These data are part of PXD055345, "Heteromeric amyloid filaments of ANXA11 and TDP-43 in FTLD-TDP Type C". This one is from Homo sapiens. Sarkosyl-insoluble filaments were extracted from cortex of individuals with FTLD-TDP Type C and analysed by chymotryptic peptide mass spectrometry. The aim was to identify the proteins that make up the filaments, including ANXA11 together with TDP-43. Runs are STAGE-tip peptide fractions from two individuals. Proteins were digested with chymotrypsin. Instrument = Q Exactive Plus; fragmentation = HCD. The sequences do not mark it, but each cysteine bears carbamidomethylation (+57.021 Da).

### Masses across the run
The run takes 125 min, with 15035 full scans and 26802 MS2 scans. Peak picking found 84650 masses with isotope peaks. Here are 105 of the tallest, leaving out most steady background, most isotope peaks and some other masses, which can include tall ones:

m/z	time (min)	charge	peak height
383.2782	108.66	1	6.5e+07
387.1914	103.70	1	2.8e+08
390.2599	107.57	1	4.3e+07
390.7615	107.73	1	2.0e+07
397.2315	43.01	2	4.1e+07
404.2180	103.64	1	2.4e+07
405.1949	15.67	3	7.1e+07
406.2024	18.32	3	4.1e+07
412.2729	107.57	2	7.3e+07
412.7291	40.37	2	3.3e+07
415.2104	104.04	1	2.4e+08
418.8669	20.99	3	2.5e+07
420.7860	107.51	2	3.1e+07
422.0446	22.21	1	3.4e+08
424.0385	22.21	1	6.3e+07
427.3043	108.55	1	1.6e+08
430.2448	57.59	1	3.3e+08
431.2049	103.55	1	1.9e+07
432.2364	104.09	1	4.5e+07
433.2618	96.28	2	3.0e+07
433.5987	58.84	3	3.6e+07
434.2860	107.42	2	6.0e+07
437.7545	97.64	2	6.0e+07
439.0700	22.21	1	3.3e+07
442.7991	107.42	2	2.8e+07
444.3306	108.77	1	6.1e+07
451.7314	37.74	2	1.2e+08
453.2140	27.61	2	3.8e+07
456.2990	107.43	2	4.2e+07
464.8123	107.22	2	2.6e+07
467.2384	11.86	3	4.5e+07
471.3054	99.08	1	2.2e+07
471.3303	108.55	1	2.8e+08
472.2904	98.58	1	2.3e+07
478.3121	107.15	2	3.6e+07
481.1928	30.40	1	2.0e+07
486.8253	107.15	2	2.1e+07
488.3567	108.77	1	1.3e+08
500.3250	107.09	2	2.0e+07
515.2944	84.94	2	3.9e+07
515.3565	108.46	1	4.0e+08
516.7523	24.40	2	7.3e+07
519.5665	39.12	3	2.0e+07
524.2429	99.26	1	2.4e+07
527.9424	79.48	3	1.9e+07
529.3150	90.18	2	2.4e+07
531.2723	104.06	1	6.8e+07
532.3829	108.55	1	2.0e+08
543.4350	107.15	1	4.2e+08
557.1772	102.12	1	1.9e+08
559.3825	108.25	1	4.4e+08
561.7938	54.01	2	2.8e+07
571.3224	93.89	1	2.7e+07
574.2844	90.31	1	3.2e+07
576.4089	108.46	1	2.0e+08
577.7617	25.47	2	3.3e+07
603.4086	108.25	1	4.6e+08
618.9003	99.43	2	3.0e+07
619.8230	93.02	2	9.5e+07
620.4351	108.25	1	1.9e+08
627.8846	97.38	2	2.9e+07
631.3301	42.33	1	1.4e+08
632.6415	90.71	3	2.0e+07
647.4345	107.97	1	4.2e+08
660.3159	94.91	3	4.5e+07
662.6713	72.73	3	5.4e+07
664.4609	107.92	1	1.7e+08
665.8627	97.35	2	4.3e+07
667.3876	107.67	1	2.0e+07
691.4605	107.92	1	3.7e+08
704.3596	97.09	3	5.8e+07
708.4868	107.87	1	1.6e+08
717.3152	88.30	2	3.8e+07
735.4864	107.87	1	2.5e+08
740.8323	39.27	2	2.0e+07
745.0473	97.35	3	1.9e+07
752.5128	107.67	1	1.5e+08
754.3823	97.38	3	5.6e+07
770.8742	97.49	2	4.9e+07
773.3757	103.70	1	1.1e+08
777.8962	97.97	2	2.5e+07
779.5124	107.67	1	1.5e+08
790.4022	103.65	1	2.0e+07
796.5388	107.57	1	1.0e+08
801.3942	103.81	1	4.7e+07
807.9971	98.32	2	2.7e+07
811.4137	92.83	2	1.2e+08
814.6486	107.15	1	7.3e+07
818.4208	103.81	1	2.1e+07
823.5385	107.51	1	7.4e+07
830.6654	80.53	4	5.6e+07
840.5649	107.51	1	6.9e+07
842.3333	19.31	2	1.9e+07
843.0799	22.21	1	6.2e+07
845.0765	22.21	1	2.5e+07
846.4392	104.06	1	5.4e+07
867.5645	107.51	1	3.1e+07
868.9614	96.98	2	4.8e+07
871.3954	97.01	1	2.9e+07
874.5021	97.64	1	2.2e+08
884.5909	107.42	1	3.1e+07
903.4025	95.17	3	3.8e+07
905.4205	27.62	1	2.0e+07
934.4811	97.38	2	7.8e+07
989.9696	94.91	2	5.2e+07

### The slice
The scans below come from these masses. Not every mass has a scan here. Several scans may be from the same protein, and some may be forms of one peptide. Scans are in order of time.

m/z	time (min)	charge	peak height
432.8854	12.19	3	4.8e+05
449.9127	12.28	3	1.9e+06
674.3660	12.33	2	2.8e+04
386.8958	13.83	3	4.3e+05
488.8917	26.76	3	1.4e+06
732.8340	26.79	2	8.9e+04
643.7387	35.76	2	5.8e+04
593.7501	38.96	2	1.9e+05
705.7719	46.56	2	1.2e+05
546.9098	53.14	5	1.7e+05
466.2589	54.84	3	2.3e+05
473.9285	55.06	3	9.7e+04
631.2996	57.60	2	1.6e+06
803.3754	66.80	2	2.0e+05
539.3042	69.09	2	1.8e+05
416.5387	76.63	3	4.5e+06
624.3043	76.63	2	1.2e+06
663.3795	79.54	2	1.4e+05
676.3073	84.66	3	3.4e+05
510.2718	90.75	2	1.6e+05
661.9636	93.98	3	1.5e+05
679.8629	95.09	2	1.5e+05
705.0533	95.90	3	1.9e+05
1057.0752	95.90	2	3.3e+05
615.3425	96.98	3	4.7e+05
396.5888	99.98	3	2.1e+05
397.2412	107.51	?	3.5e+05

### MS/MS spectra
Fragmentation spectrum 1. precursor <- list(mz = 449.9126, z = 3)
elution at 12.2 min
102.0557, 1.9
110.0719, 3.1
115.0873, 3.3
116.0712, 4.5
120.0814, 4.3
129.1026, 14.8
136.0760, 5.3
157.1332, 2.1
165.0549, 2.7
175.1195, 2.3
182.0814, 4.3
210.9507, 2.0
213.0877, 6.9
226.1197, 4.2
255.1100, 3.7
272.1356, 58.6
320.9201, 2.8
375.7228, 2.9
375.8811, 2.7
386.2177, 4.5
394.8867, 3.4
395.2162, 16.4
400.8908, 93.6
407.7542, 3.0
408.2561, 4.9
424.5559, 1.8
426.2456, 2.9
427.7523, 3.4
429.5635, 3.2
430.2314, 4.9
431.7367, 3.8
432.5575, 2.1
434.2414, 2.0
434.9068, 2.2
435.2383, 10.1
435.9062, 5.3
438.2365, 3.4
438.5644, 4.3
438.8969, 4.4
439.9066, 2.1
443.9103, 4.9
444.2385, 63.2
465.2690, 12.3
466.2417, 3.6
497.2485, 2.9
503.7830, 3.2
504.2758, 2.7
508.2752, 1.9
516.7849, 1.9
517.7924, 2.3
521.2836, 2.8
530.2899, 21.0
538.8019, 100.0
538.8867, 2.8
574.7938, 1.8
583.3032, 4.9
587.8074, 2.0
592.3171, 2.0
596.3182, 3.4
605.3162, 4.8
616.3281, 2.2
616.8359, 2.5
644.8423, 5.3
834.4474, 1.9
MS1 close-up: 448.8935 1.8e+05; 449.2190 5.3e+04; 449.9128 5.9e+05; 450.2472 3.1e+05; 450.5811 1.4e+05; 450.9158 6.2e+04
Sequence: RDPQTKRSRGF
Chance of being right: 99%
From: Heterogeneous nuclear ribonucleoprotein A3 (HNRNPA3, P51991)
Annotated peaks:
120.0814,immonium F
213.0877,DP internal
226.1197,PQ internal
255.1100,b(2)-NH3
272.1356,b(2)
375.7228,y(6)^2
426.2456,y(7)^2
443.9103,parent-H2O^3
444.2385,parent-NH3^3
466.2417,y(4)
497.2485,b(4)
530.2899,y(9)-NH3^2
538.8019,y(9)^2
587.8074,y(10)-NH3^2
596.3182,y(10)^2
605.3162,y(5)-NH3

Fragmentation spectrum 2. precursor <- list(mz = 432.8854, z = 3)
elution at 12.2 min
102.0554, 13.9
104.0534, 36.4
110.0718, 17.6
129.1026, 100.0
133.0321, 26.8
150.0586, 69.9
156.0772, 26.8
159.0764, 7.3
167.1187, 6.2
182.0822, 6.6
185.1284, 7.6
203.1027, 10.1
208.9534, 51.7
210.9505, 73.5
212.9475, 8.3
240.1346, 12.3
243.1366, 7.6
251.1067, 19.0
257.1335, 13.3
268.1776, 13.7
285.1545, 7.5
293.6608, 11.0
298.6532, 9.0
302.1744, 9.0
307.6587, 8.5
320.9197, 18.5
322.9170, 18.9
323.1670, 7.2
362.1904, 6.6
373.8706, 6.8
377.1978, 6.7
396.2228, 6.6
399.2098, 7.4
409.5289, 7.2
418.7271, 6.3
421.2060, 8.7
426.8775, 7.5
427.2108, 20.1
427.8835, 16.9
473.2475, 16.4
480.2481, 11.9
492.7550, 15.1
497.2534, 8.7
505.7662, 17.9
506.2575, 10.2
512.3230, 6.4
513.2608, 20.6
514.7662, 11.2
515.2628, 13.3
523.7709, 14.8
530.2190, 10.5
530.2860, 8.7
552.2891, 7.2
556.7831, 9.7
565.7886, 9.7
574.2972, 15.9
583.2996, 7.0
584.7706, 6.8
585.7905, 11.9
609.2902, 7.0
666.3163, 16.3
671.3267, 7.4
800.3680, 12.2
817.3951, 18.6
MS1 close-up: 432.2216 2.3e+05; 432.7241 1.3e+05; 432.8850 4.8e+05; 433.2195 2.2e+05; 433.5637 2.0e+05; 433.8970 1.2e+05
Sequence: KRMNTGEKTTM
Chance of being right: 90%
Annotated peaks:
102.0554,immonium E
104.0534,immonium M
150.0586,y(1)
251.1067,y(2)
257.1335,b(4)-NH3^2
268.1776,b(2)-NH3
307.6587,b(5)-NH3^2
399.2098,b(3)-NH3
426.8775,parent-H2O^3
427.2108,parent-NH3^3
473.2475,b(8)^2
480.2481,y(4)
513.2608,b(4)-NH3
514.7662,b(9)-H2O^2
515.2628,b(9)-NH3^2
523.7709,b(9)^2
530.2860,b(4)
565.7886,b(10)-NH3^2
574.2972,b(10)^2
584.7706,y(10)^2
609.2902,y(5)
666.3163,y(6)
671.3267,b(6)-NH3
800.3680,b(7)-NH3
817.3951,b(7)

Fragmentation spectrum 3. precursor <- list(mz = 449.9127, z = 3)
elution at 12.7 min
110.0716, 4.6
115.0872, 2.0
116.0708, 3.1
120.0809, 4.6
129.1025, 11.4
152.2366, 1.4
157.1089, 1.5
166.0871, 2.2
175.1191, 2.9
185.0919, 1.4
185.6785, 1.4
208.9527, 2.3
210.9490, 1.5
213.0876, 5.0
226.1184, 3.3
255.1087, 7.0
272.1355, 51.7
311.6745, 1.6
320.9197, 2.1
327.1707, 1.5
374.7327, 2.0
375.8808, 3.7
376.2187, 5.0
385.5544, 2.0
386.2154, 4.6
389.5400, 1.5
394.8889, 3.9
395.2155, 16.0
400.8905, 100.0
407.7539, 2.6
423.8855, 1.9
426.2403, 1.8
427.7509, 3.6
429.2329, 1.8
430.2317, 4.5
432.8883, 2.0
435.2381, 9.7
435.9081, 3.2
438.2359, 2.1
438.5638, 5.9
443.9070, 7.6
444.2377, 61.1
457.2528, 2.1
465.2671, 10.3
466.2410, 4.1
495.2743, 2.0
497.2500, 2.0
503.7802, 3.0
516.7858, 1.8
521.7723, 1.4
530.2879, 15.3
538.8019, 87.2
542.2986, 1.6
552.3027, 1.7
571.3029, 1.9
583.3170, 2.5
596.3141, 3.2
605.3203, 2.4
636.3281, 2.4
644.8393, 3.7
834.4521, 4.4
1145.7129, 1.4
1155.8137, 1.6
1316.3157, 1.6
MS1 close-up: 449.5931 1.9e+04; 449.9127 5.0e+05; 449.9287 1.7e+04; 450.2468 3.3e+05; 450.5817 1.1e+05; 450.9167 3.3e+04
Same precursor as scan 1. Recurring here: that scan's b(2), b(4), y(4), y(9)^2 and y(10)^2.
Sequence: RDPQTKRSRGF
Chance of being right: 99%
From: Heterogeneous nuclear ribonucleoprotein A3 (HNRNPA3, P51991)
Annotated peaks:
120.0809,immonium F
166.0871,y(1)
185.0919,DP-CO internal
213.0876,DP internal
226.1184,PQ internal
255.1087,b(2)-NH3
272.1355,b(2)
311.6745,y(5)^2
443.9070,parent-H2O^3
444.2377,parent-NH3^3
466.2410,y(4)
497.2500,b(4)
530.2879,y(9)-NH3^2
538.8019,y(9)^2
583.3170,b(10)-NH3^2
596.3141,y(10)^2
605.3203,y(5)-NH3
834.4521,y(7)-NH3

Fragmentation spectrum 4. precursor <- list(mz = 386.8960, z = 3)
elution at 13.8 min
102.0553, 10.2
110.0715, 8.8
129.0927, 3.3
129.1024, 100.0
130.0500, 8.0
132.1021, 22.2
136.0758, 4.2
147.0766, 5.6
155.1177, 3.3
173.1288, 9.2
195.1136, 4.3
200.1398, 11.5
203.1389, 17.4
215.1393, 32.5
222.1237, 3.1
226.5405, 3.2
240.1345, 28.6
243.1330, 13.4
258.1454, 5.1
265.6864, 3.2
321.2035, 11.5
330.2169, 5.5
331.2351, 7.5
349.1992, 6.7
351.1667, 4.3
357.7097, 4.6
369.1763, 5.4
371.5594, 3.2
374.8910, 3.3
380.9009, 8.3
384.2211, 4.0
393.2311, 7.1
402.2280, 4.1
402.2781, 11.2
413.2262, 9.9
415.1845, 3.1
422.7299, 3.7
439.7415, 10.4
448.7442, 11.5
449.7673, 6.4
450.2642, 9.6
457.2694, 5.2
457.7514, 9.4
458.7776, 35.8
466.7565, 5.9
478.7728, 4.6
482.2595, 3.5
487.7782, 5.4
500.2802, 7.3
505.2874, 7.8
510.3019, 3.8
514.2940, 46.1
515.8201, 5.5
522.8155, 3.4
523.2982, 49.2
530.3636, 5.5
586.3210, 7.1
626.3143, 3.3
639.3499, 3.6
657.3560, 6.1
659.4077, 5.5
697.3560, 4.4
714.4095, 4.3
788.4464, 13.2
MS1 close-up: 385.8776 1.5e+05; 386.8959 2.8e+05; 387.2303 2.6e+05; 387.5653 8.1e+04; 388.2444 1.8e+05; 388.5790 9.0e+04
Sequence: LEKEEKAKAL
Chance of being right: 99%
From: MAP7 domain-containing protein 1 (MAP7D1, Q3KQU3)
Annotated peaks:
102.0553,immonium E
132.1021,y(1)
200.1398,KA internal
203.1389,y(2)
215.1393,a(2)
240.1345,EK-H2O internal
243.1330,b(2)
258.1454,EK internal
265.6864,y(5)^2
321.2035,y(6)-H2O^2
331.2351,y(3)
349.1992,y(9)^3
402.2781,y(4)
449.7673,y(8)-H2O^2
450.2642,y(8)-NH3^2
458.7776,y(8)^2
478.7728,b(8)^2
482.2595,b(4)-H2O
500.2802,b(4)
505.2874,b(9)-H2O^2
514.2940,b(9)^2
523.2982,y(9)^2
530.3636,y(5)
659.4077,y(6)
788.4464,y(7)

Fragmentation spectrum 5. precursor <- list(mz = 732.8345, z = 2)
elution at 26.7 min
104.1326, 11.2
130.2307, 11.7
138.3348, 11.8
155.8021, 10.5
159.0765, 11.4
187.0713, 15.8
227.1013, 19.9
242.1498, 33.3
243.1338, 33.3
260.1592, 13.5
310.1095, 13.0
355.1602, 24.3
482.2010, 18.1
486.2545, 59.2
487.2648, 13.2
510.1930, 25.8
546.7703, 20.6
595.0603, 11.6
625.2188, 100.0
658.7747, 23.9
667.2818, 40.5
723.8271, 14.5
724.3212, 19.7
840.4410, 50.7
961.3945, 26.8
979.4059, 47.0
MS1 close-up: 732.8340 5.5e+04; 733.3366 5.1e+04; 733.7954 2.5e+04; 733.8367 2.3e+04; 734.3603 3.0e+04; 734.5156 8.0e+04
Sequence: GEEGHDPKEPEQL
Chance of being right: 99%
From: Heterogeneous nuclear ribonucleoprotein A3 (HNRNPA3, P51991)
Annotated peaks:
159.0765,a(2)
187.0713,b(2)
227.1013,EP internal
242.1498,y(2)-H2O
243.1338,y(2)-NH3
260.1592,y(2)
355.1602,PEQ internal
482.2010,a(5)
486.2545,y(4)
510.1930,b(5)
546.7703,y(9)^2
625.2188,b(6)
658.7747,b(12)-NH3^2
667.2818,b(12)^2
723.8271,parent-H2O^2
724.3212,parent-NH3^2
840.4410,y(7)
961.3945,b(9)-H2O
979.4059,b(9)

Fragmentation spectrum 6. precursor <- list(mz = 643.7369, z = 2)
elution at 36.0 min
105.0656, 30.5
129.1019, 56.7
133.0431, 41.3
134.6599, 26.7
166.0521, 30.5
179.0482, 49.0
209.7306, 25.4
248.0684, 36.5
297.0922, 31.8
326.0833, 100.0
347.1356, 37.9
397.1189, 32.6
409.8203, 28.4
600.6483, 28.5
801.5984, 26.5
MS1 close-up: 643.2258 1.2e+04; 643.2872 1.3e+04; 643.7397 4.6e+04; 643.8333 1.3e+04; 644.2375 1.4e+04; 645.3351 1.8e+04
Sequence: SCVEEVDAAM(+15.99)C
Chance of being right: 99%
From: Heterogeneous nuclear ribonucleoprotein A3 (HNRNPA3, P51991)
Annotated peaks:
133.0431,immonium C(cam)
179.0482,y(1)
248.0684,b(2)
326.0833,y(2)
347.1356,b(3)
397.1189,y(3)

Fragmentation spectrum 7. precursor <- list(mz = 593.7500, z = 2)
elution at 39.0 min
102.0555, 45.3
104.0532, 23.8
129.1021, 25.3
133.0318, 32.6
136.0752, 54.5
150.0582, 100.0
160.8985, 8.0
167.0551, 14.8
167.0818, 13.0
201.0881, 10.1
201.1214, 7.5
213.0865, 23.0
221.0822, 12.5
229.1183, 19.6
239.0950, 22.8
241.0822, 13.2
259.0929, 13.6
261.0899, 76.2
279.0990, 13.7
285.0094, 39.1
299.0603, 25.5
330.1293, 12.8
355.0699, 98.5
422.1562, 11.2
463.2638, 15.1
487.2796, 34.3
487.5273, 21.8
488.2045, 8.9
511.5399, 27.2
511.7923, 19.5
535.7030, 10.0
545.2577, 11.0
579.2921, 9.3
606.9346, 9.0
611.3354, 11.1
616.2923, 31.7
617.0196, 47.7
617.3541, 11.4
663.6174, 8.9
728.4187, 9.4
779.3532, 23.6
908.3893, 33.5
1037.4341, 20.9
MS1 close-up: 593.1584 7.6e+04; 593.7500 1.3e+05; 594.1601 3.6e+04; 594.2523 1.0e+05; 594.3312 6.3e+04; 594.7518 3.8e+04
Sequence: KSAEEAYEEM
Chance of being right: 99%
From: Protein bassoon (BSN, Q9UPA5)
Annotated peaks:
102.0555,immonium E
104.0532,immonium M
136.0752,immonium Y
150.0582,y(1)
261.0899,y(2)-H2O
279.0990,y(2)
330.1293,AEE internal
422.1562,YEE internal
545.2577,b(5)
616.2923,b(6)
779.3532,b(7)
908.3893,b(8)
1037.4341,b(9)

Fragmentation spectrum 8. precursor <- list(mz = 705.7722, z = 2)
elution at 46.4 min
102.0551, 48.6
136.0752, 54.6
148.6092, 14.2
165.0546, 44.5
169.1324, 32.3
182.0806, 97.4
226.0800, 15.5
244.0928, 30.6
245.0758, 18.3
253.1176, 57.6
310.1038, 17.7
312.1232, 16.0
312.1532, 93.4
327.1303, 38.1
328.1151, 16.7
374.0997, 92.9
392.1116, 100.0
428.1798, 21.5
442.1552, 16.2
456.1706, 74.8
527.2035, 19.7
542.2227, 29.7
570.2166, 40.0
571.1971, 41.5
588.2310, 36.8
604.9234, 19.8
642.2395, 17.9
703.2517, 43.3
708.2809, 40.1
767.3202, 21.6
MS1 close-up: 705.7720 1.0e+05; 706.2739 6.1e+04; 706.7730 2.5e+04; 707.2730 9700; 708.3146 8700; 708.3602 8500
Sequence: EDM(+15.99)PVDPDNEAY
Chance of being right: 99%
From: Alpha-synuclein (SNCA, P37840)
Annotated peaks:
102.0551,a(1)
136.0752,immonium Y
182.0806,y(1)
226.0800,NE-H2O internal
244.0928,NE internal
245.0758,b(2)
253.1176,y(2)
312.1532,PVD internal
327.1303,PDN internal
328.1151,b(3)-CH4SO
374.0997,b(3)-H2O
392.1116,b(3)
442.1552,DPDN internal
456.1706,PDNE internal
570.2166,b(5)-H2O
588.2310,b(5)
703.2517,b(6)
708.2809,y(6)

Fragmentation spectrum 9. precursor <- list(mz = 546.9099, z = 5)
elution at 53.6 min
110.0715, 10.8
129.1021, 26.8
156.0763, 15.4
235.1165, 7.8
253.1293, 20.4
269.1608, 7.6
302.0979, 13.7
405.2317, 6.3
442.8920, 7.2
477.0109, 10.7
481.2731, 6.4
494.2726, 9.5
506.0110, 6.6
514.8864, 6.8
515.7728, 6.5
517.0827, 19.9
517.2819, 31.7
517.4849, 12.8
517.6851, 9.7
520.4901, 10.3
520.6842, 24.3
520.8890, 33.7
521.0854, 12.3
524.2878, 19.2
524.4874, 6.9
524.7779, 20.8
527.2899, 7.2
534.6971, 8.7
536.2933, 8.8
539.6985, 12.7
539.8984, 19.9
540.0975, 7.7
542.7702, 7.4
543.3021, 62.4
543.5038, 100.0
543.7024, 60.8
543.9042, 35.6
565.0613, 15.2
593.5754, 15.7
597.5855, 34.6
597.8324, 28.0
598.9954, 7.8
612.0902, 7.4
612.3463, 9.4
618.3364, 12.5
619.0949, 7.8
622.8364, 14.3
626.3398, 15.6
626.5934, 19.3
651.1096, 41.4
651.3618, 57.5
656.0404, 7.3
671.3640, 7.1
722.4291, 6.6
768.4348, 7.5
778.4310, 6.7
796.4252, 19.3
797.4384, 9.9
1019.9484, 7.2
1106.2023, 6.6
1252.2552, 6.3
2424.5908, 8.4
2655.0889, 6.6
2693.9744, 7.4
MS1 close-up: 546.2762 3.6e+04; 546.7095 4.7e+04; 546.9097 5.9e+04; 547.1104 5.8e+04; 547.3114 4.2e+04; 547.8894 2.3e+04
Sequence: no peptide assigned

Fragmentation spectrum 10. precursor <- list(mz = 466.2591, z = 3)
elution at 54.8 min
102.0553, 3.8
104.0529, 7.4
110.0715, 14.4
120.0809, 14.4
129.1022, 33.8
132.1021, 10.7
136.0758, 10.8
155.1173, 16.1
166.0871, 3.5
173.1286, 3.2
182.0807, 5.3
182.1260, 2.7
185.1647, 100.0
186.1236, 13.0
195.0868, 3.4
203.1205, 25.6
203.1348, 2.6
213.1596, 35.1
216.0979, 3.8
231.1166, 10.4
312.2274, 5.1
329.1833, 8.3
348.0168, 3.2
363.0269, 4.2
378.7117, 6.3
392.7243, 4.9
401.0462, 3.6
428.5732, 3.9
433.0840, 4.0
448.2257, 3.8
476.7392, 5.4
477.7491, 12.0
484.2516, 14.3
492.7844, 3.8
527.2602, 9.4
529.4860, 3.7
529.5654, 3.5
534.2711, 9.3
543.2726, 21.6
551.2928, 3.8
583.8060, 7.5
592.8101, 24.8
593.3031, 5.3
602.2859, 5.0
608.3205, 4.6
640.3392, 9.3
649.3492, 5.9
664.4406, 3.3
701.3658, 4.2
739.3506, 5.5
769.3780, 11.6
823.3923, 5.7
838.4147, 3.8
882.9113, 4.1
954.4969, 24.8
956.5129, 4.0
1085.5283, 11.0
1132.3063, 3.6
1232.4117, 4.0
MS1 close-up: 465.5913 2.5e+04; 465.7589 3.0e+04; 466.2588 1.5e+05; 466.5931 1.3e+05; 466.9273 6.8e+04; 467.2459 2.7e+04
Sequence: VIVMGKEGVHGGTL
Chance of being right: 99%
From: a variant or close relative of Profilin-2 (PFN2, P35080)
Annotated peaks:
102.0553,immonium E
104.0529,immonium M
110.0715,immonium H
132.1021,y(1)
185.1647,a(2)
186.1236,GK internal
195.0868,HG internal
203.1205,VM-CO internal
213.1596,b(2)
216.0979,GGT internal
231.1166,VM internal
312.2274,b(3)
329.1833,y(4)-H2O
477.7491,y(10)^2
484.2516,y(5)
534.2711,y(11)-H2O^2
543.2726,y(11)^2
583.8060,y(12)-H2O^2
592.8101,y(12)^2
640.3392,y(7)
649.3492,y(13)^2
769.3780,y(8)
954.4969,y(10)
1085.5283,y(11)

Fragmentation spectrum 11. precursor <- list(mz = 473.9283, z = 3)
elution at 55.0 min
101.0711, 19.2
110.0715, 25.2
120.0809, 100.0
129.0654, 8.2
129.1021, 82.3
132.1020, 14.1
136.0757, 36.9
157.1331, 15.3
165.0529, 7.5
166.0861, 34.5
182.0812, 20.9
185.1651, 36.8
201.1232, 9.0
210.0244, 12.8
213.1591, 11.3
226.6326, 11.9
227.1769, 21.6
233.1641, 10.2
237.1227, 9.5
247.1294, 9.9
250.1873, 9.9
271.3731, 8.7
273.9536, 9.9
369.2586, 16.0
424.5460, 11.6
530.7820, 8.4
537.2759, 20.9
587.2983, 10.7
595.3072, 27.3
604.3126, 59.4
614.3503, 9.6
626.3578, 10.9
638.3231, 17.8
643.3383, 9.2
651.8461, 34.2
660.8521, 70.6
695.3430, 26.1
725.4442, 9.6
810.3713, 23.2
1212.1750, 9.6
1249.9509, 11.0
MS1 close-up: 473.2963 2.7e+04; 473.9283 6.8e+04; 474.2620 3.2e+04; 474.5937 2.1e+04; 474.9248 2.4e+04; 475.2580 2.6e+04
Sequence: VIRIQDGTGRSAF
Chance of being right: 99%
From: Adaptin ear-binding coat-associated protein 1 (NECAP1, Q8NC96)
Annotated peaks:
101.0711,immonium Q
120.0809,immonium F
166.0861,y(1)
185.1651,a(2)
213.1591,b(2)
233.1641,b(4)-NH3^2
237.1227,y(2)
369.2586,b(3)
537.2759,y(5)
595.3072,y(11)-H2O^2
604.3126,y(11)^2
638.3231,y(6)
651.8461,y(12)-H2O^2
660.8521,y(12)^2
695.3430,y(7)
810.3713,y(8)

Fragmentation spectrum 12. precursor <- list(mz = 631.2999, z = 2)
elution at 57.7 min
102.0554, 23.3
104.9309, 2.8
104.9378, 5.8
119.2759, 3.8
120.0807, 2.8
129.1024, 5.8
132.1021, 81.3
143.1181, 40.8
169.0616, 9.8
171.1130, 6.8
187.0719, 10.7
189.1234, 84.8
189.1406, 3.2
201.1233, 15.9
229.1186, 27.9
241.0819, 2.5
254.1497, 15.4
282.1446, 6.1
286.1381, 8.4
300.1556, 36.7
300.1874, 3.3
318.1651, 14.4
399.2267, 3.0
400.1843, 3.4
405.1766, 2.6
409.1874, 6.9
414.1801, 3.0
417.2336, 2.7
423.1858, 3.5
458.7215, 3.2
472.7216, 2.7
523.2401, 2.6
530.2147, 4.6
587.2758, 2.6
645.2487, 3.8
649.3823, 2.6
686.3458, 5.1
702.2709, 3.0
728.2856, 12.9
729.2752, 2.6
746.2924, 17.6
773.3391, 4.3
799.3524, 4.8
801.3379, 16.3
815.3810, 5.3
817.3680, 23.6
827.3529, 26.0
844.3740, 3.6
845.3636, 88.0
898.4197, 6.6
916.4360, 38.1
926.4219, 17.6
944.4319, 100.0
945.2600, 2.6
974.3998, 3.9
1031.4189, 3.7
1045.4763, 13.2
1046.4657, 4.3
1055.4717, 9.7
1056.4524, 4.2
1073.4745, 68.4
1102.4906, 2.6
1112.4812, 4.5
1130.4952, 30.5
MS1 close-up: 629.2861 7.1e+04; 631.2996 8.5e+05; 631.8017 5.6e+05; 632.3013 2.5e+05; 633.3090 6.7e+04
Sequence: EEDRDTVVEGL
Chance of being right: 99%
From: 1-acyl-sn-glycerol-3-phosphate acyltransferase gamma (AGPAT3, Q9NRZ7)
Annotated peaks:
102.0554,a(1)
132.1021,y(1)
169.0616,EG-H2O internal
171.1130,y(2)-H2O
187.0719,EG internal
189.1234,y(2)
201.1233,TV internal
229.1186,VE internal
241.0819,b(2)-H2O
286.1381,VEG internal
300.1556,y(3)-H2O
318.1651,y(3)
399.2267,y(4)-H2O
414.1801,b(7)-H2O^2
417.2336,y(4)
423.1858,b(7)^2
472.7216,b(8)^2
530.2147,b(4)
645.2487,b(5)
728.2856,b(6)-H2O
729.2752,b(6)-NH3
746.2924,b(6)
817.3680,a(7)
827.3529,b(7)-H2O
845.3636,b(7)
916.4360,a(8)
926.4219,b(8)-H2O
944.4319,b(8)
1045.4763,a(9)
1055.4717,b(9)-H2O
1056.4524,b(9)-NH3
1073.4745,b(9)
1112.4812,b(10)-H2O
1130.4952,b(10)

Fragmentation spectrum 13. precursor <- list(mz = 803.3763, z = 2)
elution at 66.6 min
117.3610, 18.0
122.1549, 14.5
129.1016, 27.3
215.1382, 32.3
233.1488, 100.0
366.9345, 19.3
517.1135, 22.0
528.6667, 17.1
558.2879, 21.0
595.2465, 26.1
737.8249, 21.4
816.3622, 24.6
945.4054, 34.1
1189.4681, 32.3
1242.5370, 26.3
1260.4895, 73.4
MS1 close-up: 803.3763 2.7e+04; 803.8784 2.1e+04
Sequence: KVNSEEEEEDALTL
Chance of being right: 90%
From: Glutamate receptor ionotropic, NMDA 1 (GRIN1, Q05586)
Annotated peaks:
215.1382,y(2)-H2O
233.1488,y(2)
558.2879,b(5)
595.2465,b(10)^2
737.8249,b(13)^2
816.3622,b(7)
945.4054,b(8)
1189.4681,b(10)
1260.4895,b(11)

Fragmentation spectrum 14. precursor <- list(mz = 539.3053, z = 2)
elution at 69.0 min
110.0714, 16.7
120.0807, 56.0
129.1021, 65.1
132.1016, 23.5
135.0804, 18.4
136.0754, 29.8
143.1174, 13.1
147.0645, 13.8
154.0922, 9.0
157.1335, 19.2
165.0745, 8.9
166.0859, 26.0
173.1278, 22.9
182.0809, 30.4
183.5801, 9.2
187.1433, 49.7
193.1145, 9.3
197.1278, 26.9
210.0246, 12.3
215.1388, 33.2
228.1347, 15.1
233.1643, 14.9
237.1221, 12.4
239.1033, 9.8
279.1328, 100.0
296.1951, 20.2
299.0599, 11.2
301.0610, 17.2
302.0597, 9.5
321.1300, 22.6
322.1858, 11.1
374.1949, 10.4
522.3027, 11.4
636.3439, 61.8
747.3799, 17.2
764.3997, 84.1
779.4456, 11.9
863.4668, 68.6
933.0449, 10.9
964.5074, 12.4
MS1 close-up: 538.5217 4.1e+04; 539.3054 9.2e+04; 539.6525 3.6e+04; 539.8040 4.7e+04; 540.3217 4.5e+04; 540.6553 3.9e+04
Sequence: LTVQNTVRF
Chance of being right: 99%
From: Acyl-coenzyme A thioesterase 9, mitochondrial (ACOT9, Q9Y305)
Annotated peaks:
120.0807,immonium F
166.0859,y(1)
187.1433,a(2)
197.1278,b(2)-H2O
215.1388,b(2)
228.1347,VQ internal
296.1951,b(3)-H2O
322.1858,y(2)
374.1949,y(6)-NH3^2
522.3027,y(4)
636.3439,y(5)
747.3799,y(6)-NH3
764.3997,y(6)
863.4668,y(7)
964.5074,y(8)

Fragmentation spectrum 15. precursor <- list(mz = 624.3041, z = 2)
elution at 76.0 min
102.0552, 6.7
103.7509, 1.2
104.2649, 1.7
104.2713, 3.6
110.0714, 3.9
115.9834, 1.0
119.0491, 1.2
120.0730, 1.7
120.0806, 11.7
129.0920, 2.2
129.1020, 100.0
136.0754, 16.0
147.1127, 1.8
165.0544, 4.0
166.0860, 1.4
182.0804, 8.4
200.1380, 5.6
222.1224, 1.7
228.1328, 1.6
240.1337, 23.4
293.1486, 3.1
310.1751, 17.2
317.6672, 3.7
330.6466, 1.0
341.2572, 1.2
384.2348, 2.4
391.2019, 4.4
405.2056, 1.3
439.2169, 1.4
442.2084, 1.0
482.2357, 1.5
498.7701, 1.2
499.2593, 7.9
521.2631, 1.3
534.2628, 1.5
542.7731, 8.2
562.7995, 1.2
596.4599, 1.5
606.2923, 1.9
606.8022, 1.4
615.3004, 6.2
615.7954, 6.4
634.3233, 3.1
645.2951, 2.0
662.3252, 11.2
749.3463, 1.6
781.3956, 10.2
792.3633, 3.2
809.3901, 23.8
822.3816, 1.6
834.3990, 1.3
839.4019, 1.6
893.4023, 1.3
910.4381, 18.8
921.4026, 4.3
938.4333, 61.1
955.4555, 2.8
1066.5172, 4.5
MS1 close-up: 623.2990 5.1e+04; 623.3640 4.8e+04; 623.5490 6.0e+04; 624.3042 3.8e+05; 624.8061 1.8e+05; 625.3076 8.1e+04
Sequence: NLRDYFEKY
Chance of being right: 99%
From: Heterogeneous nuclear ribonucleoprotein A3 (HNRNPA3, P51991)
Annotated peaks:
102.0552,immonium E
120.0806,immonium F
136.0754,immonium Y
182.0804,y(1)
200.1380,a(2)
228.1328,b(2)
293.1486,y(2)-NH3
310.1751,y(2)
384.2348,b(3)
439.2169,y(3)
482.2357,b(4)-NH3
499.2593,b(4)
615.3004,parent-H2O^2
615.7954,parent-NH3^2
645.2951,b(5)-NH3
662.3252,b(5)
749.3463,y(5)
781.3956,a(6)
792.3633,b(6)-NH3
809.3901,b(6)
910.4381,a(7)
921.4026,b(7)-NH3
938.4333,b(7)
1066.5172,b(8)

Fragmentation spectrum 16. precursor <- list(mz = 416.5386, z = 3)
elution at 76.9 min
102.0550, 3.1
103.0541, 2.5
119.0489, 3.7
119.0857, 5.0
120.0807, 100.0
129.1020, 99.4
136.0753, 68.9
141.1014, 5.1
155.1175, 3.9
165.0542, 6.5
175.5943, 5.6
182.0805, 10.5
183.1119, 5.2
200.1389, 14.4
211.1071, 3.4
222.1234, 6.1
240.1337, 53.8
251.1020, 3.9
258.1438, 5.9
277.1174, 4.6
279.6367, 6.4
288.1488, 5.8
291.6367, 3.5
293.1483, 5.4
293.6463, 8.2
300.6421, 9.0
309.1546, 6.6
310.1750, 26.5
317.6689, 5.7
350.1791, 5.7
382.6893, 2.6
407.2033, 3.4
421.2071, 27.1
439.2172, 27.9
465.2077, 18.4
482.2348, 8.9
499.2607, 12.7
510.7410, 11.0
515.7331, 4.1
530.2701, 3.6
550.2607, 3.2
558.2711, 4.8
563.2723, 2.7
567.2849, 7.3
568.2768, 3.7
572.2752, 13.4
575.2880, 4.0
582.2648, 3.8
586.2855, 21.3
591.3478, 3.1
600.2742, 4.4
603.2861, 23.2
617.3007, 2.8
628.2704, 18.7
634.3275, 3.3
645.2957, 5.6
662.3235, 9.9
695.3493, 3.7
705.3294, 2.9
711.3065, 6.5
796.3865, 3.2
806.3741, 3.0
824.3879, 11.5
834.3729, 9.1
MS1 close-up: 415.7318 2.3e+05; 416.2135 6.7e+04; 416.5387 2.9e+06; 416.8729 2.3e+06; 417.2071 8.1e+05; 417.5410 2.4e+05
The same neutral mass as scan 15, in a different charge state. The peaks in common include that scan's b(4), b(5), y(1), y(2) and y(3).
Sequence: NLRDYFEKY
Chance of being right: 99%
From: Heterogeneous nuclear ribonucleoprotein A3 (HNRNPA3, P51991)
Annotated peaks:
102.0550,immonium E
120.0807,immonium F
136.0753,immonium Y
182.0805,y(1)
200.1389,a(2)
211.1071,b(2)-NH3
240.1337,EK-H2O internal
258.1438,EK internal
277.1174,FE internal
293.1483,y(2)-NH3
293.6463,y(4)^2
310.1750,y(2)
421.2071,y(3)-H2O
439.2172,y(3)
482.2348,b(4)-NH3
499.2607,b(4)
510.7410,y(7)^2
567.2849,y(8)^2
568.2768,y(4)-H2O
582.2648,RDYF internal
586.2855,y(4)
634.3275,a(5)
645.2957,b(5)-NH3
662.3235,b(5)

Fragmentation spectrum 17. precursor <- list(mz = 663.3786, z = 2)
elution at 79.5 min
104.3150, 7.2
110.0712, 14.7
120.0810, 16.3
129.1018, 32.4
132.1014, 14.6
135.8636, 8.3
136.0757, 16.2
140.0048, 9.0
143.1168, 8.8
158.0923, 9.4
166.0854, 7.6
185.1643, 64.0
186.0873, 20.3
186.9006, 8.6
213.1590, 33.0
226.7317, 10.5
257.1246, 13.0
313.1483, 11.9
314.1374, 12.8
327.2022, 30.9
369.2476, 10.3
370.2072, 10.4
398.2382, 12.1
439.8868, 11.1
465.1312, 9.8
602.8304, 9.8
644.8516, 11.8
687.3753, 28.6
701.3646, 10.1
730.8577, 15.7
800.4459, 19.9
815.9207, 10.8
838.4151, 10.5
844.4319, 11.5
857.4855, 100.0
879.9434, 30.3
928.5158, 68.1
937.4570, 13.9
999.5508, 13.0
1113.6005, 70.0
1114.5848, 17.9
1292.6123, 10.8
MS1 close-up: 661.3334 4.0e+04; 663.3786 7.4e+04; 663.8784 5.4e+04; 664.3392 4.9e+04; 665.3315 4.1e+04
Sequence: LVNAAGINRDGLL
Chance of being right: 99%
From: 3-oxoacyl-[acyl-carrier-protein] reductase (CBR4, Q8N4T8)
Annotated peaks:
132.1014,y(1)
158.0923,NA-CO internal
185.1643,a(2)
186.0873,NA internal
213.1590,b(2)
257.1246,NAA internal
327.2022,b(3)
398.2382,b(4)
687.3753,y(6)
857.4855,y(8)
928.5158,y(9)
999.5508,y(10)
1113.6005,y(11)

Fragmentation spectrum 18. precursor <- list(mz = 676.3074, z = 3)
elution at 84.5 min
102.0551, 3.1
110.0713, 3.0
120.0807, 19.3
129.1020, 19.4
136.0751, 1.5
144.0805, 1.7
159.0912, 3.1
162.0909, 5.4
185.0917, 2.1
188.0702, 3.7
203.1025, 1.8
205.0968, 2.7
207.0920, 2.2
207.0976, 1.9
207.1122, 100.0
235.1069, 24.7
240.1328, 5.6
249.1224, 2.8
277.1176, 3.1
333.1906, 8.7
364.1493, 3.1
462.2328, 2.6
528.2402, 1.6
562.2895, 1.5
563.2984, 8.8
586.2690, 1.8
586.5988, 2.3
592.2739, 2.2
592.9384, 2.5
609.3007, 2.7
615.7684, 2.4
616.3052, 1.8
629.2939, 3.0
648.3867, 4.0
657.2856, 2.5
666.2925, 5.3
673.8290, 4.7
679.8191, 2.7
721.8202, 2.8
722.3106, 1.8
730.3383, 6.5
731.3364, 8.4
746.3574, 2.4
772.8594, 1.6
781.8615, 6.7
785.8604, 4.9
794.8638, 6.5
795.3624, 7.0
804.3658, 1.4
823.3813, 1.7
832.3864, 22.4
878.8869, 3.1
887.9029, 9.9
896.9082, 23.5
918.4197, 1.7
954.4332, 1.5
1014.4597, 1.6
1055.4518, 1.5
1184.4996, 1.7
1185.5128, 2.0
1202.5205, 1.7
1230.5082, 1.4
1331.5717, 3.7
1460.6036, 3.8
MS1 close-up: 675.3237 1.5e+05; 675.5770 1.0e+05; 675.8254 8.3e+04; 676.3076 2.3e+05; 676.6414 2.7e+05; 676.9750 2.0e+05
Sequence: SFETTDDSLREHFEKW
Chance of being right: 99%
From: Heterogeneous nuclear ribonucleoprotein A3 (HNRNPA3, P51991)
Annotated peaks:
102.0551,immonium E
110.0713,immonium H
120.0807,immonium F
159.0912,immonium W
185.0917,TT-H2O internal
203.1025,TT internal
205.0968,y(1)
207.1122,a(2)
235.1069,b(2)
249.1224,FE-CO internal
277.1176,FE internal
333.1906,y(2)
364.1493,b(3)
462.2328,y(3)
592.2739,y(4)-NH3
609.3007,y(4)
673.8290,y(10)^2
731.3364,y(11)^2
746.3574,y(5)
772.8594,y(12)-H2O^2
781.8615,y(12)^2
823.3813,y(13)-H2O^2
832.3864,y(13)^2
887.9029,y(14)-H2O^2
896.9082,y(14)^2

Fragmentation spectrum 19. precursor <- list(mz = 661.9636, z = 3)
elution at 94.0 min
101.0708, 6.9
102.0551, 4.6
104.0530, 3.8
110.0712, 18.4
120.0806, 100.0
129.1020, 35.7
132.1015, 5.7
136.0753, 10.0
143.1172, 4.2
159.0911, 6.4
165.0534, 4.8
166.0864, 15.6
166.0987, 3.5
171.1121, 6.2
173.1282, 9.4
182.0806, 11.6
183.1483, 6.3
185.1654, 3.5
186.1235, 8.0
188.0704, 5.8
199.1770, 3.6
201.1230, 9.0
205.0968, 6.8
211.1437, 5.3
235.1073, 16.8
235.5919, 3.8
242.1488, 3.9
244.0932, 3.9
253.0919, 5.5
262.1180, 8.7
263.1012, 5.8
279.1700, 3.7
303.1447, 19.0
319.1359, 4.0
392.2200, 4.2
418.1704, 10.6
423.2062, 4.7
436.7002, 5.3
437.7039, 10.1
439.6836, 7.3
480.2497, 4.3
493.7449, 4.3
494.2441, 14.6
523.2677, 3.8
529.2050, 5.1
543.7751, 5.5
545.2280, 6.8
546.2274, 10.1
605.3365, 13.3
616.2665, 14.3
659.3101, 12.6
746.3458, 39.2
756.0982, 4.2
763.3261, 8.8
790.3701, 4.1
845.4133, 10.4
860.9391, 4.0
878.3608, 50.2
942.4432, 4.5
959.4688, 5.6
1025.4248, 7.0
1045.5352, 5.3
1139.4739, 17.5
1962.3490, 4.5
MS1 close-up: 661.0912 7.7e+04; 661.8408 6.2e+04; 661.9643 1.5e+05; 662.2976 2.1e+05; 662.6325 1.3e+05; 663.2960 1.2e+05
Sequence: TDRGDAFDFNVSLQDHF
Chance of being right: 99%
From: Adaptin ear-binding coat-associated protein 1 (NECAP1, Q8NC96)
Annotated peaks:
101.0708,immonium Q
110.0712,immonium H
120.0806,immonium F
166.0864,y(1)
173.1282,SL-CO internal
201.1230,SL internal
235.1073,FD-CO internal
242.1488,LQ internal
244.0932,QD internal
253.0919,DH internal
262.1180,FN internal
263.1012,FD internal
303.1447,y(2)
418.1704,y(3)
423.2062,y(7)^2
439.6836,b(8)^2
529.2050,y(4)-NH3
545.2280,b(5)
546.2274,y(4)
616.2665,b(6)
659.3101,y(5)
746.3458,y(6)
763.3261,b(7)
845.4133,y(7)
878.3608,b(8)
942.4432,y(8)-NH3
959.4688,y(8)
1025.4248,b(9)
1139.4739,b(10)

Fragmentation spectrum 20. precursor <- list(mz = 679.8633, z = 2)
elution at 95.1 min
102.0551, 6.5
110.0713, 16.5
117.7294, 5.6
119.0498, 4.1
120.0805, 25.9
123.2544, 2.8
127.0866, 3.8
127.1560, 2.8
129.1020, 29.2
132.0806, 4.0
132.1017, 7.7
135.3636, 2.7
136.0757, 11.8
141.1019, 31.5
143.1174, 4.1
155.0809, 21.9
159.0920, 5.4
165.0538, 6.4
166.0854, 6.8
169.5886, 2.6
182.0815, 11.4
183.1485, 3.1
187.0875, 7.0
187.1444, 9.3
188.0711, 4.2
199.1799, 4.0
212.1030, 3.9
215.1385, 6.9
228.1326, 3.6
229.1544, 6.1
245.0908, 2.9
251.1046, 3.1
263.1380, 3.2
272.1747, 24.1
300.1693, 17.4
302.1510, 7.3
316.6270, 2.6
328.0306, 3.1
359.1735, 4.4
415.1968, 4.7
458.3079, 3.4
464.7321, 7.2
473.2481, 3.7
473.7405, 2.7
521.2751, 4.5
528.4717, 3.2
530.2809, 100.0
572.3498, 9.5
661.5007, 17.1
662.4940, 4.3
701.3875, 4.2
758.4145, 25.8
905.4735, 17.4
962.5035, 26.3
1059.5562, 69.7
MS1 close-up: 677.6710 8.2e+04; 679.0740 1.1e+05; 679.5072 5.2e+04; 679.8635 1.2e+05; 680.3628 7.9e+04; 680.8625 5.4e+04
Sequence: LWPGFGENARVL
Chance of being right: 99%
From: Phosphoenolpyruvate carboxykinase [GTP], mitochondrial (PCK2, Q16822)
Annotated peaks:
102.0551,immonium E
120.0805,immonium F
127.0866,PG-CO internal
132.1017,y(1)
155.0809,PG internal
159.0920,immonium W
272.1747,a(2)
300.1693,b(2)
302.1510,PGF internal
359.1735,PGFG internal
458.3079,y(4)
521.2751,y(10)-H2O^2
530.2809,y(10)^2
572.3498,y(5)
701.3875,y(6)
758.4145,y(7)
905.4735,y(8)
962.5035,y(9)
1059.5562,y(10)

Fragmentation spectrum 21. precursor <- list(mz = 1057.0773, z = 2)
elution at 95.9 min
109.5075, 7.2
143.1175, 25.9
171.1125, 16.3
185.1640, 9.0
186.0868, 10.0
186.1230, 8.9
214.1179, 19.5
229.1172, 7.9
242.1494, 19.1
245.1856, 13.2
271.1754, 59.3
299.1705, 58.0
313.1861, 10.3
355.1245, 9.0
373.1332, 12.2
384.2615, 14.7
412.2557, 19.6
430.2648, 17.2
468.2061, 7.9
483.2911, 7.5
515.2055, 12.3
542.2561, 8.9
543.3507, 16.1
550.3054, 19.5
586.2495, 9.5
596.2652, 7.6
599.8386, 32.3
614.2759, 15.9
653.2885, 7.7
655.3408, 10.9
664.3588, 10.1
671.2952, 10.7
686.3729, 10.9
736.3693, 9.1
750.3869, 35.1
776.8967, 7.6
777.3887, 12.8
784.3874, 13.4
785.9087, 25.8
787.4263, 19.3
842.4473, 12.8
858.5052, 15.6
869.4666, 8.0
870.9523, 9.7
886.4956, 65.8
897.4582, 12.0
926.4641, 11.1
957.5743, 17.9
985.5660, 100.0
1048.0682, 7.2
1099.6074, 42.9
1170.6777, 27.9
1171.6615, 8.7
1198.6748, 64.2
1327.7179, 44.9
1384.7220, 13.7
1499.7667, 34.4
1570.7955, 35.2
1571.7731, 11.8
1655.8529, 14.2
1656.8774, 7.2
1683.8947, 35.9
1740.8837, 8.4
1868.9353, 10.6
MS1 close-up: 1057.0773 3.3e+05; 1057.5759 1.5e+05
Sequence: IVDRTTTVVNVEGDALGAGIL
Chance of being right: 99%
From: Neutral amino acid transporter A (SLC1A4, P43007)
Annotated peaks:
143.1175,LG-CO internal
171.1125,LG internal
185.1640,a(2)
186.0868,GAG internal
186.1230,VN-CO internal
214.1179,VN internal
229.1172,VE internal
242.1494,ALG internal
245.1856,y(2)
299.1705,LGAG internal
313.1861,VVN internal
373.1332,EGDA internal
412.2557,VVNV internal
430.2648,y(5)
543.3507,y(6)
550.3054,b(10)^2
599.8386,b(11)^2
664.3588,b(12)^2
686.3729,b(6)
750.3869,b(14)^2
776.8967,b(15)-H2O^2
777.3887,b(15)-NH3^2
785.9087,b(15)^2
787.4263,b(7)
842.4473,b(16)^2
858.5052,a(8)
869.4666,b(8)-NH3
870.9523,b(17)^2
886.4956,b(8)
897.4582,y(10)-H2O
926.4641,b(19)-NH3^2
957.5743,a(9)
985.5660,b(9)
1048.0682,parent-H2O^2
1099.6074,b(10)
1170.6777,a(11)
1198.6748,b(11)
1327.7179,b(12)
1384.7220,b(13)
1499.7667,b(14)
1570.7955,b(15)
1683.8947,b(16)
1740.8837,b(17)
1868.9353,b(19)

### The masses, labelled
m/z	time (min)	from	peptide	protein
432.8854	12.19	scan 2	KRMNTGEKTTM	-
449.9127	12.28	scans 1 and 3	RDPQTKRSRGF	HNRNPA3
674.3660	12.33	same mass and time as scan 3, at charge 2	RDPQTKRSRGF	HNRNPA3
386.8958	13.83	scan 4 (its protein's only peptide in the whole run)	LEKEEKAKAL	MAP7D1 (rests on one peptide)
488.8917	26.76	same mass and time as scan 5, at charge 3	GEEGHDPKEPEQL	HNRNPA3
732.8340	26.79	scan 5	GEEGHDPKEPEQL	HNRNPA3
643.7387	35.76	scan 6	SCVEEVDAAM(+15.99)C	HNRNPA3
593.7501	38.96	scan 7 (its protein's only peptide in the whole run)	KSAEEAYEEM	BSN (rests on one peptide)
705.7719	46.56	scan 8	EDM(+15.99)PVDPDNEAY	SNCA
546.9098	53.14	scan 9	no label	-
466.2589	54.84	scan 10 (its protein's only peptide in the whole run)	VIVMGKEGVHGGTL	a variant or close relative of PFN2 (rests on one peptide)
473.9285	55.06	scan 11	VIRIQDGTGRSAF	NECAP1
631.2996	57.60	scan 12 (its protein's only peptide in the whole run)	EEDRDTVVEGL	AGPAT3 (rests on one peptide)
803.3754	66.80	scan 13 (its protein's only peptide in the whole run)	KVNSEEEEEDALTL	GRIN1 (rests on one peptide)
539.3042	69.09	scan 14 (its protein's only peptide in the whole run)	LTVQNTVRF	ACOT9 (rests on one peptide)
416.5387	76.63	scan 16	NLRDYFEKY	HNRNPA3
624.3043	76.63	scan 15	NLRDYFEKY	HNRNPA3
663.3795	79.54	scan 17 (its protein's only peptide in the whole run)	LVNAAGINRDGLL	CBR4 (rests on one peptide)
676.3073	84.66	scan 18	SFETTDDSLREHFEKW	HNRNPA3
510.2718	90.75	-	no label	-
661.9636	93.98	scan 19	TDRGDAFDFNVSLQDHF	NECAP1
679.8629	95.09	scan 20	LWPGFGENARVL	PCK2
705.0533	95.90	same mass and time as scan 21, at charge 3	IVDRTTTVVNVEGDALGAGIL	SLC1A4
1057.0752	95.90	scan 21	IVDRTTTVVNVEGDALGAGIL	SLC1A4
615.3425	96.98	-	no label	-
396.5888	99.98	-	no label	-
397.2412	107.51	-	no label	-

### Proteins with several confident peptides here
- Scans 1, 3, 5, 6, 15, 16 and 18: 5 peptides of Heterogeneous nuclear ribonucleoprotein A3 (HNRNPA3, P51991). These scans cover residues 22-34, 43-58, 68-78, 84-94 and 141-149 of its 378 residues.
- Scans 11 and 19: 2 peptides of Adaptin ear-binding coat-associated protein 1 (NECAP1, Q8NC96). These scans cover residues 93-105 and 111-127 of its 275 residues.